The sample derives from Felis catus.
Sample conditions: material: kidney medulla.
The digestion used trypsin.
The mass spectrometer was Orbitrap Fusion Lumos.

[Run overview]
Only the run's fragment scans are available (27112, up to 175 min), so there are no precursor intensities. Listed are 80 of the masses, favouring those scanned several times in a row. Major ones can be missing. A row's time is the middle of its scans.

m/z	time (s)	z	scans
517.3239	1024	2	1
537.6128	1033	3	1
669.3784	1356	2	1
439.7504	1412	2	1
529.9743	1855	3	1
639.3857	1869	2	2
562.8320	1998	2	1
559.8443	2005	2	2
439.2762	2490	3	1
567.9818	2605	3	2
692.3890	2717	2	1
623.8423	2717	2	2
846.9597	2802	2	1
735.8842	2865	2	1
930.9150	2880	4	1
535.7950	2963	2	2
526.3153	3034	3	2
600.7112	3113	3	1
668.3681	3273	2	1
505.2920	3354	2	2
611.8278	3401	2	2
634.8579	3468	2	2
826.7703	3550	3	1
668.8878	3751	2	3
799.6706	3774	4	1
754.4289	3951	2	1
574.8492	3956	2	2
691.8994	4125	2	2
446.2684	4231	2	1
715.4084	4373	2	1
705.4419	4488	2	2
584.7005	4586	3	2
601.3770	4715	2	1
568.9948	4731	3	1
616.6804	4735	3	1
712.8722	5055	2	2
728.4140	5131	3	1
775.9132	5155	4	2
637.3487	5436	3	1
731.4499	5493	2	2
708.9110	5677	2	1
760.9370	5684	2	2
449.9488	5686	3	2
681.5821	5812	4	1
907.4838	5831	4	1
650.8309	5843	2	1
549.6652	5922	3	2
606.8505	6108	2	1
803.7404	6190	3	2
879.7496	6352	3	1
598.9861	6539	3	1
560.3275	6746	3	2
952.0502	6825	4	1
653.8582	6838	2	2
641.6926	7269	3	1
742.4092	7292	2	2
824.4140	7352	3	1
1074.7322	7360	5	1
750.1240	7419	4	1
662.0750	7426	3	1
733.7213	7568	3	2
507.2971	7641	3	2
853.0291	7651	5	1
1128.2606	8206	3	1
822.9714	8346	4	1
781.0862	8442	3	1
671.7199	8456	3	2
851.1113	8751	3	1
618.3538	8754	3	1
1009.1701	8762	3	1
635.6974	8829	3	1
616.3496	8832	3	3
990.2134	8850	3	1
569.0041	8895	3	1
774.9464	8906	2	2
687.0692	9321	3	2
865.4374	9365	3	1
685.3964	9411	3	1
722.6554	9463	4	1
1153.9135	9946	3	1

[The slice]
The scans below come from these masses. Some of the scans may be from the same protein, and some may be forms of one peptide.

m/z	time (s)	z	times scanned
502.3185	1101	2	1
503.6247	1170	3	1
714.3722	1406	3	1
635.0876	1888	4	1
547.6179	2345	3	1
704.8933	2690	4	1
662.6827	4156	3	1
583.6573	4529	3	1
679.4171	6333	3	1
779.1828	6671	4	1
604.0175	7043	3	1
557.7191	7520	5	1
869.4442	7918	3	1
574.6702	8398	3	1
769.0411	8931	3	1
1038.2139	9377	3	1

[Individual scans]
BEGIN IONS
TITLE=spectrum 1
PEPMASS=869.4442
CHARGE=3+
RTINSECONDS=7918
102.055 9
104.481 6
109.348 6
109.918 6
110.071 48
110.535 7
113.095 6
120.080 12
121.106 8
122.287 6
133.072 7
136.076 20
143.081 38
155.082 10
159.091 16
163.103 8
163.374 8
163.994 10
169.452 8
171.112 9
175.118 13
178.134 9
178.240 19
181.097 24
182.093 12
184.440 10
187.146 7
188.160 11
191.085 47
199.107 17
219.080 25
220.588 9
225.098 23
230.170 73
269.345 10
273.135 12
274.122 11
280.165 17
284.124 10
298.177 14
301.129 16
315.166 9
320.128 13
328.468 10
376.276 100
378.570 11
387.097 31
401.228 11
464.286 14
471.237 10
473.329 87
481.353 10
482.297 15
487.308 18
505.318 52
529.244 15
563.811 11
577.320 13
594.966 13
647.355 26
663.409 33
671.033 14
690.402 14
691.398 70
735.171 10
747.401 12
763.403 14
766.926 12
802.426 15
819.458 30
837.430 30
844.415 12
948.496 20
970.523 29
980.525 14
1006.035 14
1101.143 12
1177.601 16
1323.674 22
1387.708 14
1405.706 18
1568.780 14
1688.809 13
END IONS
Best candidate: unknown

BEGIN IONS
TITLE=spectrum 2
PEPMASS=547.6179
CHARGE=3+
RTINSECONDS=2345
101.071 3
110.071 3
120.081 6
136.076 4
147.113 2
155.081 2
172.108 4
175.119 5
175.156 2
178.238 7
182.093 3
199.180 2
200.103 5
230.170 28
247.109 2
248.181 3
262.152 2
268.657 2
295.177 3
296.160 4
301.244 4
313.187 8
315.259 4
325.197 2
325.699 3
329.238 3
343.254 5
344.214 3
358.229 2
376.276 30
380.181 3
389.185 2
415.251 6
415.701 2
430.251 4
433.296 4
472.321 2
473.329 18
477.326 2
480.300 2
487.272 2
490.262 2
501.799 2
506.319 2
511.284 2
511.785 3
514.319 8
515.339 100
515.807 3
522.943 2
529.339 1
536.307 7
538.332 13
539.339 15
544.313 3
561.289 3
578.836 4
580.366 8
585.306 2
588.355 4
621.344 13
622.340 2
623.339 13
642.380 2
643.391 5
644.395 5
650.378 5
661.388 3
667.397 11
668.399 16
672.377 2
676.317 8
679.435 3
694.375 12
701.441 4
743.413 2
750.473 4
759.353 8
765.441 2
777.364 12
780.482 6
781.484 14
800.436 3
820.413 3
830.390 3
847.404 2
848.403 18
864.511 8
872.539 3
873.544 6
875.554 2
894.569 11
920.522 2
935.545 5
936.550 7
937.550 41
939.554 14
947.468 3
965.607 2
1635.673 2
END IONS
Best candidate: (tmt)-AEMDTAVASC(cam)K(tmt)
Conf.: 99%
Protein: methylmalonate-semialdehyde dehydrogenase (CoA acylating) (ALDH6A1, A0ABI8AAA9)
Peak annotations: intact tag at 230.170, y2++ at 268.657, y1+ at 376.276, b2+ at 430.251, y2+ at 536.307, b3+ at 561.289, y3+ at 623.339, b4+ at 676.317, y4+ at 694.375, b5-H2O+ at 759.353, b5+ at 777.364, a6+ at 820.413, b6-H2O+ at 830.390, b6+ at 848.403, b7+ at 947.468

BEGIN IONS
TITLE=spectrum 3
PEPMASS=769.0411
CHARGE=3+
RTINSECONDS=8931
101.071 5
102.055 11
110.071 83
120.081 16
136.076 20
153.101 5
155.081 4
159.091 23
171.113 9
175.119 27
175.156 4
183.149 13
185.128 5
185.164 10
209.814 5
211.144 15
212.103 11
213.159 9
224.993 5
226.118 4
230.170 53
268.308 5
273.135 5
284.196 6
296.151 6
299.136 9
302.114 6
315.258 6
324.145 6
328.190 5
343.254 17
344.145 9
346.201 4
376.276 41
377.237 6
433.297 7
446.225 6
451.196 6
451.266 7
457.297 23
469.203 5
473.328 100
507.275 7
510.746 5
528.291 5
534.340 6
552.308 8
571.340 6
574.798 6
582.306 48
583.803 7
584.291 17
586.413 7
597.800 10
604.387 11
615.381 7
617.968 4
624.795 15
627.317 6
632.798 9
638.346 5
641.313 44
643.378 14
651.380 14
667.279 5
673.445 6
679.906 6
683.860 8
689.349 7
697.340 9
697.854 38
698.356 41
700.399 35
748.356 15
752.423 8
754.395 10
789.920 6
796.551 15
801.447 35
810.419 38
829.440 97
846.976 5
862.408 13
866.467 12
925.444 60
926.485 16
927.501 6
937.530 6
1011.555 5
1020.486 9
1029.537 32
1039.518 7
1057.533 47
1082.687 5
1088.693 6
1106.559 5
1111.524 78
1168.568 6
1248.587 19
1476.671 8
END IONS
Best candidate: (tmt)-LNWGEPMHWDLDMYIR
Conf.: 99%
Protein: Complex I-ASHI (NMRK1, A0ABI7YWV1)
Peak annotations: Imm-E at 102.055, Imm-H at 110.071, Imm-Y at 136.076, Imm-W at 159.091, y1+ at 175.119, intact tag at 230.170, internal HW-CO at 296.151, internal WD at 302.114, a1+ at 315.258, internal HW at 324.145, b1+ at 343.254, internal DLD at 344.145, y3+ at 451.266, b2+ at 457.297, y4+ at 582.306, b8++ at 597.800, a3+ at 615.381, y9++ at 624.795, b3+ at 643.378, y5+ at 697.340, b4+ at 700.399, b10++ at 748.356, a5+ at 801.447, y6+ at 810.419, b5+ at 829.440, b12++ at 862.408, y7+ at 925.444, b6+ at 926.485, a7+ at 1029.537, b7-H2O+ at 1039.518, b7+ at 1057.533, y8+ at 1111.524, y9+ at 1248.587, y11+ at 1476.671

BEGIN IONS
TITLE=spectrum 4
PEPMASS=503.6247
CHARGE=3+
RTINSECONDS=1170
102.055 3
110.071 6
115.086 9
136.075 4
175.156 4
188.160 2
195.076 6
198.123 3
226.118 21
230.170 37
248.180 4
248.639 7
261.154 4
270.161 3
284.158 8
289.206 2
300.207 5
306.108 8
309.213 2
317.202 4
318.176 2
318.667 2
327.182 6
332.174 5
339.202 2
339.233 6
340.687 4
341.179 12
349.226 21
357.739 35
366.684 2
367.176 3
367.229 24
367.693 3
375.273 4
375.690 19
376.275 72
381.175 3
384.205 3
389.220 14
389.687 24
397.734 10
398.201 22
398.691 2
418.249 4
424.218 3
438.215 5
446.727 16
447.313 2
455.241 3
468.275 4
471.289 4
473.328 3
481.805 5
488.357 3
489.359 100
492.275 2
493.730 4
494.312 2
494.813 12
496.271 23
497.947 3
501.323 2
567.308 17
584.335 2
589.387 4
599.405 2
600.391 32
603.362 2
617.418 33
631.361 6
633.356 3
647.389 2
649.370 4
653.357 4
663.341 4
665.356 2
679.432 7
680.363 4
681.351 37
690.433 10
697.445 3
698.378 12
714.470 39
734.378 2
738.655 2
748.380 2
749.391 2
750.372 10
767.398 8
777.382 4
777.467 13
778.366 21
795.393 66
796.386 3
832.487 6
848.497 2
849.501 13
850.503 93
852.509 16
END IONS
Best candidate: (tmt)-HEANNPQLK(tmt)
Conf.: 99%
Protein: Stress-induced-phosphoprotein 1 (STIP1, A0ABI8AM07)
Peak annotations: Imm-E at 102.055, Imm-H at 110.071, internal PQ-CO at 198.123, internal PQ at 226.118, intact tag at 230.170, b2++ at 248.639, b3++ at 284.158, y3++ at 309.213, b4-H2O++ at 332.174, internal PQL at 339.202, a1+ at 339.233, b4++ at 341.179, y4-NH3++ at 349.226, y4++ at 357.739, b1+ at 367.229, y1+ at 376.275, b5-NH3++ at 389.687, b5++ at 398.201, b6-NH3++ at 438.215, b6++ at 446.727, a2+ at 468.275, y2+ at 489.359, b2+ at 496.271, p-NH3+++ at 497.947, b3+ at 567.308, y3-H2O+ at 599.405, y3-NH3+ at 600.391, y3+ at 617.418, a4+ at 653.357, b4-H2O+ at 663.341, b4+ at 681.351, y4-NH3+ at 697.445, y4+ at 714.470, a5+ at 767.398, b5-H2O+ at 777.382, b5-NH3+ at 778.366, b5+ at 795.393

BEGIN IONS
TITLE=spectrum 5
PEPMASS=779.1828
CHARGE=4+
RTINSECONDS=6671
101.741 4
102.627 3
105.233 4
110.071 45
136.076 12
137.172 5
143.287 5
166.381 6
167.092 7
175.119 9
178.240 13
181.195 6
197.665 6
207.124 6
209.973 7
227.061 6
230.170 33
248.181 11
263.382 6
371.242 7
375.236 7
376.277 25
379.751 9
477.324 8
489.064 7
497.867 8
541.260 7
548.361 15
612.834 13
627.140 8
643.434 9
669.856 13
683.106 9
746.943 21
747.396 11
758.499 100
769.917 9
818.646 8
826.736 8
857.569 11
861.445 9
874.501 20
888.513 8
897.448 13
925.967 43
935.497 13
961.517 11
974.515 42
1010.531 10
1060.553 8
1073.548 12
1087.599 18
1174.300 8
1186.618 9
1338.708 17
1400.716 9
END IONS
Best candidate: SDK(tmt)WIDIHNPATNEVIGHVPLATK(tmt)
Conf.: 99%
Protein: methylmalonate-semialdehyde dehydrogenase (CoA acylating) (ALDH6A1, A0ABI8AAA9)
Peak annotations: Imm-H at 110.071, intact tag at 230.170, y5-NH3++ at 371.242, y1+ at 376.277, y5++ at 379.751, y2+ at 477.324, y3+ at 548.361, b8++ at 612.834, y4-H2O+ at 643.434, b9++ at 669.856, y5+ at 758.499, y6+ at 857.569, b13++ at 861.445, y15++ at 888.513, b14++ at 925.967, b6+ at 974.515, b17++ at 1060.553, b7+ at 1087.599, b9+ at 1338.708

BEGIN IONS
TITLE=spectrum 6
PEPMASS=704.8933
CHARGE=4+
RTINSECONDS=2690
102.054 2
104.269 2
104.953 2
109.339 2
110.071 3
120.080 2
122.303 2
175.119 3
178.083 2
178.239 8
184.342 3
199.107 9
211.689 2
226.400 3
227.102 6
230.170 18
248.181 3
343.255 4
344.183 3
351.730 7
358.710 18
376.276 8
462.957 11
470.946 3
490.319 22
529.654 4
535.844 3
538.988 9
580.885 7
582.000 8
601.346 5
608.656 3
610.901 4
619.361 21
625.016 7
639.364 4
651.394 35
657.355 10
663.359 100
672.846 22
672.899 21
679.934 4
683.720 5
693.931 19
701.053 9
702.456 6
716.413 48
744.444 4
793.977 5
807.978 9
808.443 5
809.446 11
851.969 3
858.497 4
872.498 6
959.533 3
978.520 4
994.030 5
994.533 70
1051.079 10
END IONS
Best candidate: (tmt)-K(tmt)DTK(tmt)PEPMEEDLPENK(tmt)
Conf.: 99%
Protein: Stress-induced-phosphoprotein 1 (STIP1, A0ABI8AM07)
Peak annotations: Imm-E at 102.054, internal PE-CO at 199.107, internal PE at 227.102, intact tag at 230.170, b2++ at 351.730, y4++ at 358.710, y1+ at 376.276, b6+++ at 462.957, y2+ at 490.319, b8+++ at 538.988, b4++ at 580.885, b9+++ at 582.000, y3-H2O+ at 601.346, y3+ at 619.361, b10+++ at 625.016, b11+++ at 663.359, b6++ at 693.931, b12+++ at 701.053, b2+ at 702.456, y4+ at 716.413, b8++ at 807.978, b9++ at 872.498, b11++ at 994.533, b12++ at 1051.079

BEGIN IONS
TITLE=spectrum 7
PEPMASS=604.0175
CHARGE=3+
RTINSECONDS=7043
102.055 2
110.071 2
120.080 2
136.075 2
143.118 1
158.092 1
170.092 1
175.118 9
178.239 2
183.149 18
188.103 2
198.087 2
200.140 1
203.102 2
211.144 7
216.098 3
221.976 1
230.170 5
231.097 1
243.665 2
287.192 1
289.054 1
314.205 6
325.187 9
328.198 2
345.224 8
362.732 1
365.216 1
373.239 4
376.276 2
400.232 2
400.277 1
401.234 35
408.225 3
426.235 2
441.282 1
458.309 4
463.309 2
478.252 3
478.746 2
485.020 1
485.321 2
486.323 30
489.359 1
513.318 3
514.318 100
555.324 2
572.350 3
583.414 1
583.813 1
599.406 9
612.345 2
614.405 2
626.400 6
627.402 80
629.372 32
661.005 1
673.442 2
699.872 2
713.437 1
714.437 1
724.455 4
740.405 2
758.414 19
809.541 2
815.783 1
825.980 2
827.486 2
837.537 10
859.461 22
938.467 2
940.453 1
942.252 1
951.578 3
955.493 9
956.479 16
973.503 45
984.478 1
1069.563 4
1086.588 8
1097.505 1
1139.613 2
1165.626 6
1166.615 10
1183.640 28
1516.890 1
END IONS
Best candidate: (tmt)-GNILPINTEGNIGIR
Conf.: 99%
Protein: medium-chain acyl-CoA ligase (ACSM1, A0ABI7Z394)
Peak annotations: Imm-E at 102.055, y1-NH3+ at 158.092, y1+ at 175.118, internal LP-CO at 183.149, internal NT-CO at 188.103, internal NT-H2O at 198.087, internal TE-CO at 203.102, internal LP at 211.144, internal NT at 216.098, intact tag at 230.170, internal TE at 231.097, b1+ at 287.192, internal PIN at 325.187, y3-NH3+ at 328.198, y3+ at 345.224, a2+ at 373.239, b2+ at 401.234, internal PINT at 426.235, y4-NH3+ at 441.282, y4+ at 458.309, y9-H2O++ at 478.252, y9-NH3++ at 478.746, a3+ at 486.323, b3+ at 514.318, y5-NH3+ at 555.324, y5+ at 572.350, y11-NH3++ at 583.813, a4+ at 599.406, y6-NH3+ at 612.345, b4+ at 627.402, y6+ at 629.372, b5+ at 724.455, y7-H2O+ at 740.405, y7+ at 758.414, a6+ at 809.541, b6+ at 837.537, y8+ at 859.461, b7+ at 951.578, y9-H2O+ at 955.493, y9-NH3+ at 956.479, y9+ at 973.503, y10-NH3+ at 1069.563, y10+ at 1086.588, y11-H2O+ at 1165.626, y11-NH3+ at 1166.615, y11+ at 1183.640

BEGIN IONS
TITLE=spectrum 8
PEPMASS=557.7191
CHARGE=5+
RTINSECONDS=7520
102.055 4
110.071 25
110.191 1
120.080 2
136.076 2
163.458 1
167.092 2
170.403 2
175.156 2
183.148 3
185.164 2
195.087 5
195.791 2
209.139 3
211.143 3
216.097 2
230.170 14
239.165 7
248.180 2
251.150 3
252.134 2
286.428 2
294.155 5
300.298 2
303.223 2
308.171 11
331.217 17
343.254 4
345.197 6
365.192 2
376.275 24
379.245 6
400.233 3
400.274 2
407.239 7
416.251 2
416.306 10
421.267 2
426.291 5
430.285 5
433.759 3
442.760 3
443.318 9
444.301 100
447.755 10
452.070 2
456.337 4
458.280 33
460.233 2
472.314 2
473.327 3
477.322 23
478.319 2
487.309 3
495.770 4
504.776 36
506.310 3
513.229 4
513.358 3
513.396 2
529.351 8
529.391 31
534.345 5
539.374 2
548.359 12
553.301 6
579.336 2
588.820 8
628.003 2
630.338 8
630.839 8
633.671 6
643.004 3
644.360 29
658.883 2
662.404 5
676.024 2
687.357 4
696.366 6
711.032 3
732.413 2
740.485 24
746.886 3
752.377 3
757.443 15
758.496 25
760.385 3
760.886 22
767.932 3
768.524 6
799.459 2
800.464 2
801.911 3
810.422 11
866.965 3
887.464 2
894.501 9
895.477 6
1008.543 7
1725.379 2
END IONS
Best candidate: (tmt)-WIDIHNPATNEVIGHVPLATK(tmt) picked at isotope +1
Conf.: 99%
Protein: methylmalonate-semialdehyde dehydrogenase (CoA acylating) (ALDH6A1, A0ABI8AAA9)
Peak annotations: Imm-E at 102.055, Imm-H at 110.071, internal GH-CO at 167.092, internal PL-CO at 183.148, internal GH at 195.087, internal PL at 211.143, internal TN at 216.097, intact tag at 230.170, y2++ at 239.165, internal IH at 251.150, internal GHV at 294.155, internal IGH at 308.171, internal IHN at 365.192, y1+ at 376.275, internal VIGH at 407.239, b1+ at 416.251, b5++ at 447.755, y2+ at 477.322, b6-H2O++ at 495.770, b6++ at 504.776, internal PATNE at 513.229, y3+ at 548.359, b7++ at 553.301, b8++ at 588.820, b9-H2O++ at 630.338, b9-H2O++ M+1 at 630.839, b15+++ at 643.004, b3+ at 644.360, b16+++ at 676.024, b10-H2O++ at 687.357, b10++ at 696.366, y5-H2O+ at 740.485, b11-NH3++ at 752.377, b4+ at 757.443, y5+ at 758.496, b11++ at 760.886, b12-NH3++ at 801.911, b12++ at 810.422, b13++ at 866.965, b5+ at 894.501, b14++ at 895.477, b6+ at 1008.543

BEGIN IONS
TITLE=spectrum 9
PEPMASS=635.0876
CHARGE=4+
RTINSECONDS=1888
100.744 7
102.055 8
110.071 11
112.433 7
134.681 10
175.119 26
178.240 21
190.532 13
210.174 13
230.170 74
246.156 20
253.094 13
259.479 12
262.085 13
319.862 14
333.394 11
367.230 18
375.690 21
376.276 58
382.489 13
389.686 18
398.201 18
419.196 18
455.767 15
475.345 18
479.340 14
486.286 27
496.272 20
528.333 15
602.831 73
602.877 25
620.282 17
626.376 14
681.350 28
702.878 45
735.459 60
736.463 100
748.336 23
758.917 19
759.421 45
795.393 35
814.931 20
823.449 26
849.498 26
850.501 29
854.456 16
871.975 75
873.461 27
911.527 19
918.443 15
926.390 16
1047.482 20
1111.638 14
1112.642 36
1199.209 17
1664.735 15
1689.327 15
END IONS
Against scan 4, the neutral mass is about 1028.47 Da heavier. Shared peaks include scan 4's b1+, b2+, b4+, b5+ and b5++. Moved by the same mass, divided by the ion's charge: scan 4's y3++ to 823.449 (y12++ here), y4++ to 871.975 (y13++ here).
Best candidate: (tmt)-HEANNPQLK(tmt)EGLQNMEAR
Conf.: 99%
Protein: Stress-induced-phosphoprotein 1 (STIP1, A0ABI8AM07)
Peak annotations: Imm-E at 102.055, Imm-H at 110.071, y1+ at 175.119, intact tag at 230.170, y2+ at 246.156, b1+ at 367.230, b5-NH3++ at 389.686, b5++ at 398.201, b2+ at 496.272, y5+ at 620.282, b4+ at 681.350, y10++ at 702.878, y6+ at 748.336, y11++ at 759.421, b5+ at 795.393, y12-NH3++ at 814.931, y12++ at 823.449, y13++ at 871.975, y8+ at 918.443, y9+ at 1047.482

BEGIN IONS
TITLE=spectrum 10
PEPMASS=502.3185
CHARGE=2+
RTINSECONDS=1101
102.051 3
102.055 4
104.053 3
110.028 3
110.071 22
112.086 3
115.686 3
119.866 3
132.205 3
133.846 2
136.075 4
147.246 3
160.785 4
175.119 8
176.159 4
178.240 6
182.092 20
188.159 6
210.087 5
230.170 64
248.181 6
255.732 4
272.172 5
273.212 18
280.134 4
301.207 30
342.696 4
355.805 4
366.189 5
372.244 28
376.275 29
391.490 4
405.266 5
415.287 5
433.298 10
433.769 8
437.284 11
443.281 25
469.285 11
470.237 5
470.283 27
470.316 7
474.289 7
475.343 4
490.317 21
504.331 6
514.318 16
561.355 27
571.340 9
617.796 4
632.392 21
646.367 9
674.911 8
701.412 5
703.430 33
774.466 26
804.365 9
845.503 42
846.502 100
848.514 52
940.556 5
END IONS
Best candidate: (tmt)-AAAAGGK(tmt)
Conf.: 99%
Protein: H15 domain-containing protein (H1-10, A0ABI7WWL9)
Peak annotations: intact tag at 230.170, a1+ at 273.212, b1+ at 301.207, b2+ at 372.244, y1+ at 376.275, a3+ at 415.287, y2+ at 433.298, b3+ at 443.281, y3+ at 490.317, b4+ at 514.318, y4+ at 561.355, b5+ at 571.340, y5+ at 632.392, y6+ at 703.430

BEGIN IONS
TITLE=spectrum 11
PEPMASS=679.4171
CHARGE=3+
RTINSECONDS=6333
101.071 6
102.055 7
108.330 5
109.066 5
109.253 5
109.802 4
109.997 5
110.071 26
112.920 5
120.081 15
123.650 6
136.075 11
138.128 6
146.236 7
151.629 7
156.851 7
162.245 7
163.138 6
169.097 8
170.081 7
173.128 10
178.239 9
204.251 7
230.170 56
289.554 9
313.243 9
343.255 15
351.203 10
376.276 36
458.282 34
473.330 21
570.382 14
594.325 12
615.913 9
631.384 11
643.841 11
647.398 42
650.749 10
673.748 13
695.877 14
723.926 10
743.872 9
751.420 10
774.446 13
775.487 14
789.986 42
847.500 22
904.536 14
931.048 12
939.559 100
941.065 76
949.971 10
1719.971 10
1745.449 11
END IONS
Best candidate: (tmt)-LDLGFK(tmt)EGQTIK(tmt)
Conf.: 99%
Protein: Adaptin ear-binding coat-associated protein 1 (NECAP1, A0ABI7Y0W4)
Peak annotations: Imm-Q at 101.071, Imm-E at 102.055, Imm-F at 120.081, intact tag at 230.170, b1+ at 343.255, y1+ at 376.276, b2+ at 458.282, b7++ at 631.384, p-NH3+++ at 673.748, b9++ at 723.926, b10++ at 774.446, y5+ at 775.487, y10++ at 789.986, y11++ at 847.500, y6+ at 904.536

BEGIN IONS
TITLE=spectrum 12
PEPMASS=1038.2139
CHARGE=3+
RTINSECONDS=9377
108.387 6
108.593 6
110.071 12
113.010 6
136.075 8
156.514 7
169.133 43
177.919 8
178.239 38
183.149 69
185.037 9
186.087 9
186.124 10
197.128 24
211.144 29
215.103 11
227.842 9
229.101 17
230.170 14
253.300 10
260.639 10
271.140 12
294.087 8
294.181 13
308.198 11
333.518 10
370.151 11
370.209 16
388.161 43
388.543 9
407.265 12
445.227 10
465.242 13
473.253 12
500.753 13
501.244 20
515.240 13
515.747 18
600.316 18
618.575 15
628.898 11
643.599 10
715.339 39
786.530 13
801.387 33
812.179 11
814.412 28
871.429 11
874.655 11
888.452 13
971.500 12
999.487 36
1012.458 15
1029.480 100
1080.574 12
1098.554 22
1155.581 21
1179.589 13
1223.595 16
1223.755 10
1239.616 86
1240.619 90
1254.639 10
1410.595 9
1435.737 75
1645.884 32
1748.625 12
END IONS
Best candidate: YSHLVDVGQVGVNVPIPVPLPMFSFTGSR
Conf.: 99%
Protein: methylmalonate-semialdehyde dehydrogenase (CoA acylating) (ALDH6A1, A0ABI8AAA9)
Peak annotations: Imm-H at 110.071, Imm-Y at 136.075, internal VP-CO at 169.133, internal PI-CO at 183.149, internal GQ at 186.087, internal VP at 197.128, internal PI at 211.144, internal VD at 215.103, internal PM at 229.101, internal GVN at 271.140, internal PVP at 294.181, internal PIP at 308.198, b3-H2O+ at 370.151, internal VGVN at 370.209, b3+ at 388.161, internal VPIP at 407.265, internal HLVD at 465.242, a4+ at 473.253, b4+ at 501.244, y9++ at 515.240, b5+ at 600.316, b6+ at 715.339, y7+ at 801.387, b7+ at 814.412, b8+ at 871.429, b9+ at 999.487, y9-NH3+ at 1012.458, y9+ at 1029.480, b10+ at 1098.554, b11+ at 1155.581, y11+ at 1239.616, y11+ M+1 at 1240.619, b12+ at 1254.639, y13+ at 1435.737, y15+ at 1645.884

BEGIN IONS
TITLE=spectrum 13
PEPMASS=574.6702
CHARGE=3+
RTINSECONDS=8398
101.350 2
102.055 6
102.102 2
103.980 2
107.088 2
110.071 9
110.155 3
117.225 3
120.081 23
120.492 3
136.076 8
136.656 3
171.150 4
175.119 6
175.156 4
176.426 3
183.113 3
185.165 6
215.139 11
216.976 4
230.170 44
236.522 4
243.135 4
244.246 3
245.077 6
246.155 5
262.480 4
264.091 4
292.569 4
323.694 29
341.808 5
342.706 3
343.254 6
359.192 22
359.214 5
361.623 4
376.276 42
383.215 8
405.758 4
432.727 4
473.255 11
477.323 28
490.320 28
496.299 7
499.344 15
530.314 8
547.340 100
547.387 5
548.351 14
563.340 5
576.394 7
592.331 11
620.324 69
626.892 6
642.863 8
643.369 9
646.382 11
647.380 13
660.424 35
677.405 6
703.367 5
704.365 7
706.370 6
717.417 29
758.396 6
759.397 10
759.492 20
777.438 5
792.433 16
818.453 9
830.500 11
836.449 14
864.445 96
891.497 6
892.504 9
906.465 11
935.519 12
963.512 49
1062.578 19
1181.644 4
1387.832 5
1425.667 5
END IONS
Best candidate: (tmt)-ENFPFVVLGNK(tmt)
Conf.: 99%
Protein: Ras-related protein Rab-7a (RAB7A, A0ABI7WWQ7)
Peak annotations: Imm-E at 102.055, Imm-F at 120.081, intact tag at 230.170, b1+ at 359.214, y1+ at 376.276, b2+ at 473.255, y2+ at 490.320, y3-NH3+ at 530.314, y3+ at 547.340, a3+ at 592.331, b3+ at 620.324, y4+ at 660.424, y5+ at 759.492, a5+ at 836.449, b5+ at 864.445, a6+ at 935.519, b6+ at 963.512, b7+ at 1062.578

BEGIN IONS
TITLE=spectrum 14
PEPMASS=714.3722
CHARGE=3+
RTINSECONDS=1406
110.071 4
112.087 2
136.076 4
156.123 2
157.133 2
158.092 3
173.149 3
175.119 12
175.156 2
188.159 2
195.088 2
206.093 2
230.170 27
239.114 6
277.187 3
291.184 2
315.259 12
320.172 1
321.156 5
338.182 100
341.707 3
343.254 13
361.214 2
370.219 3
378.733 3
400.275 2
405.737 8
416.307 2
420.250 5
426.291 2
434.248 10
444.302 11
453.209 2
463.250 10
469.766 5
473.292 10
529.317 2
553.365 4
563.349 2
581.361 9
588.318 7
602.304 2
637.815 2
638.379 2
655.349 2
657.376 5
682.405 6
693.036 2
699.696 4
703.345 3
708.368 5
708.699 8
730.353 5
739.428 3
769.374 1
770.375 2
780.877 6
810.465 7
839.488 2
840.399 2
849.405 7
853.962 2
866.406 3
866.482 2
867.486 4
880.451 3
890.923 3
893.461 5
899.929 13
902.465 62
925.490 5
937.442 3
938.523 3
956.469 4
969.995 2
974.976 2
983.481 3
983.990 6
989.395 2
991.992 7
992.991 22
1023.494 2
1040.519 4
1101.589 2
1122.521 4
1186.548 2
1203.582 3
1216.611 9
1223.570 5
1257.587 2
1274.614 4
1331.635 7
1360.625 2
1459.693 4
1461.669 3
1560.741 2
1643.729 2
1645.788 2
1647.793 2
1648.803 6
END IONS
Best candidate: (tmt)-ITHTGQAYDDK(tmt)DYR
Conf.: 99%
Protein: NADH dehydrogenase [ubiquinone] iron-sulfur protein 6, mitochondrial (NDUFS6, A0ABI7VNU6)
Peak annotations: Imm-H at 110.071, Imm-R-NH3 at 112.087, Imm-Y at 136.076, y1-NH3+ at 158.092, y1+ at 175.119, intact tag at 230.170, internal TH at 239.114, b3++ at 291.184, a1+ at 315.259, y2-H2O+ at 320.172, y2-NH3+ at 321.156, y2+ at 338.182, b4++ at 341.707, b1+ at 343.254, b5-H2O++ at 361.214, b5++ at 370.219, y4++ at 405.737, a2+ at 416.307, b2-H2O+ at 426.291, b6++ at 434.248, b2+ at 444.302, y3+ at 453.209, y5++ at 463.250, b7++ at 469.766, internal DK(tmt) at 473.292, a3+ at 553.365, b3-H2O+ at 563.349, b3+ at 581.361, internal DDK(tmt) at 588.318, y8++ at 637.815, b4+ at 682.405, internal DDK(tmt)D at 703.345, p-H2O+++ at 708.368, p-NH3+++ at 708.699, y10++ at 730.353, b5+ at 739.428, y11++ at 780.877, y4+ at 810.465, a6+ at 839.488, y12-H2O++ at 840.399, y12++ at 849.405, b6+ at 867.486, y13-H2O++ at 890.923, b12-H2O++ at 893.461, y13++ at 899.929, b12++ at 902.465, y5+ at 925.490, b7+ at 938.523, b13++ at 983.990, y6-NH3+ at 1023.494, y6+ at 1040.519, b8+ at 1101.589, y7-NH3+ at 1186.548, y7+ at 1203.582, b9+ at 1216.611, y8-NH3+ at 1257.587, y8+ at 1274.614, b10+ at 1331.635, y10+ at 1459.693, y11+ at 1560.741

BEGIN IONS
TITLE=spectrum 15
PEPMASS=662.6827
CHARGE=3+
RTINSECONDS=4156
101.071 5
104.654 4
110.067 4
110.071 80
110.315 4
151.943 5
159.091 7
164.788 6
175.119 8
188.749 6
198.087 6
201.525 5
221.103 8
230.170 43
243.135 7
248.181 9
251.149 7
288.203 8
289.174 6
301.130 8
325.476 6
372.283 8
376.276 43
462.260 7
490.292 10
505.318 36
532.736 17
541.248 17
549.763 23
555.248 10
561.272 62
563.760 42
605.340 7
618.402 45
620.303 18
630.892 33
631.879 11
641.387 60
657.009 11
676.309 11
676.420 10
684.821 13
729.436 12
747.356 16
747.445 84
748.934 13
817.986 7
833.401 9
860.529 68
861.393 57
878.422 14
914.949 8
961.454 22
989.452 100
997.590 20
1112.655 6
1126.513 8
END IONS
Best candidate: (tmt)-ESDWNQHLELEK(tmt)
Conf.: 99%
Protein: Bridging integrator 1 (BIN1, A0ABI7YY02)
Peak annotations: Imm-Q at 101.071, Imm-H at 110.071, Imm-W at 159.091, intact tag at 230.170, internal LE at 243.135, internal HL at 251.149, internal WN at 301.130, y1+ at 376.276, y6-H2O++ at 490.292, y2+ at 505.318, b7-NH3++ at 555.248, b3+ at 561.272, b7++ at 563.760, y3+ at 618.402, b8++ at 620.303, p-NH3+++ at 657.009, b9-NH3++ at 676.309, b9++ at 684.821, y4-H2O+ at 729.436, b4+ at 747.356, y4+ at 747.445, a5+ at 833.401, y5+ at 860.529, b5+ at 861.393, a6+ at 961.454, b6+ at 989.452, y6+ at 997.590, b7+ at 1126.513

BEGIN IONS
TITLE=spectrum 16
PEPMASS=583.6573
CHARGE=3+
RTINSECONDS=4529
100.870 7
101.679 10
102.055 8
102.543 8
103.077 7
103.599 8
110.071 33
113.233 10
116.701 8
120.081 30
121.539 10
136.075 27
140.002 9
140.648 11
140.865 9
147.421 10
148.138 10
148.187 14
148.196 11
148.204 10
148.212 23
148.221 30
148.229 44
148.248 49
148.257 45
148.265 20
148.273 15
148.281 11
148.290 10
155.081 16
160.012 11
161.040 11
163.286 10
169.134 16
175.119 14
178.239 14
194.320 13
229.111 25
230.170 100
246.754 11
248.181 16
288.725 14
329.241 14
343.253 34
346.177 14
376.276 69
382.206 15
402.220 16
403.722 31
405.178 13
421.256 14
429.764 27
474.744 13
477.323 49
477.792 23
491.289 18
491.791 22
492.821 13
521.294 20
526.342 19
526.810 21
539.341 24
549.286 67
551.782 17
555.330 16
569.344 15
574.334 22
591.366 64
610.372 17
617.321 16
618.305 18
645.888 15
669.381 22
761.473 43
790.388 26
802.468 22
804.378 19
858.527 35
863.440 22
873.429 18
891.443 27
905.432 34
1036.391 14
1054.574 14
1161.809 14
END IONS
Best candidate: (tmt)-DGFPSGTPGLNTK(tmt)
Conf.: 99%
Protein: non-specific serine/threonine protein kinase (PAK2, A0ABI7XA10)
Peak annotations: Imm-F at 120.081, intact tag at 230.170, y1+ at 376.276, internal PGLN at 382.206, b2+ at 402.220, y6-NH3++ at 421.256, y6++ at 429.764, y2+ at 477.323, a3+ at 521.294, b3+ at 549.286, y3-NH3+ at 574.334, y3+ at 591.366, y5+ at 761.473, b6+ at 790.388, y6+ at 858.527, b7-H2O+ at 873.429, b7+ at 891.443

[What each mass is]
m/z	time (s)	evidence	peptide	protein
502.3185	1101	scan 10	(tmt)-AAAAGGK(tmt)	H1-10
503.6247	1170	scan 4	(tmt)-HEANNPQLK(tmt)	STIP1
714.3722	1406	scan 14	(tmt)-ITHTGQAYDDK(tmt)DYR	NDUFS6
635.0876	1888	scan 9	(tmt)-HEANNPQLK(tmt)EGLQNMEAR	STIP1
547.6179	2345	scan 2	(tmt)-AEMDTAVASC(cam)K(tmt)	ALDH6A1
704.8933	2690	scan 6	(tmt)-K(tmt)DTK(tmt)PEPMEEDLPENK(tmt)	STIP1
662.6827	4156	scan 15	(tmt)-ESDWNQHLELEK(tmt)	BIN1
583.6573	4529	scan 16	(tmt)-DGFPSGTPGLNTK(tmt)	PAK2
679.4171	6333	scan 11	(tmt)-LDLGFK(tmt)EGQTIK(tmt)	NECAP1
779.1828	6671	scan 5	SDK(tmt)WIDIHNPATNEVIGHVPLATK(tmt)	ALDH6A1
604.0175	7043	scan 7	(tmt)-GNILPINTEGNIGIR	ACSM1
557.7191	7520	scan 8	(tmt)-WIDIHNPATNEVIGHVPLATK(tmt) picked at isotope +1	ALDH6A1
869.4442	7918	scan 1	not assigned	-
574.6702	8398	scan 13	(tmt)-ENFPFVVLGNK(tmt)	RAB7A
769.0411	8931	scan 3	(tmt)-LNWGEPMHWDLDMYIR	NMRK1
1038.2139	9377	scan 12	YSHLVDVGQVGVNVPIPVPLPMFSFTGSR	ALDH6A1

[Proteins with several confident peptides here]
- Scans 2, 5, 8 and 12: 4 peptides of methylmalonate-semialdehyde dehydrogenase (CoA acylating) (ALDH6A1, A0ABI8AAA9). These scans cover residues 88-122 and 495-523 of its 570 residues.
- Scans 4, 6 and 9: 3 peptides of Stress-induced-phosphoprotein 1 (STIP1, A0ABI8AM07). These scans cover residues 101-118 and 207-222 of its 630 residues.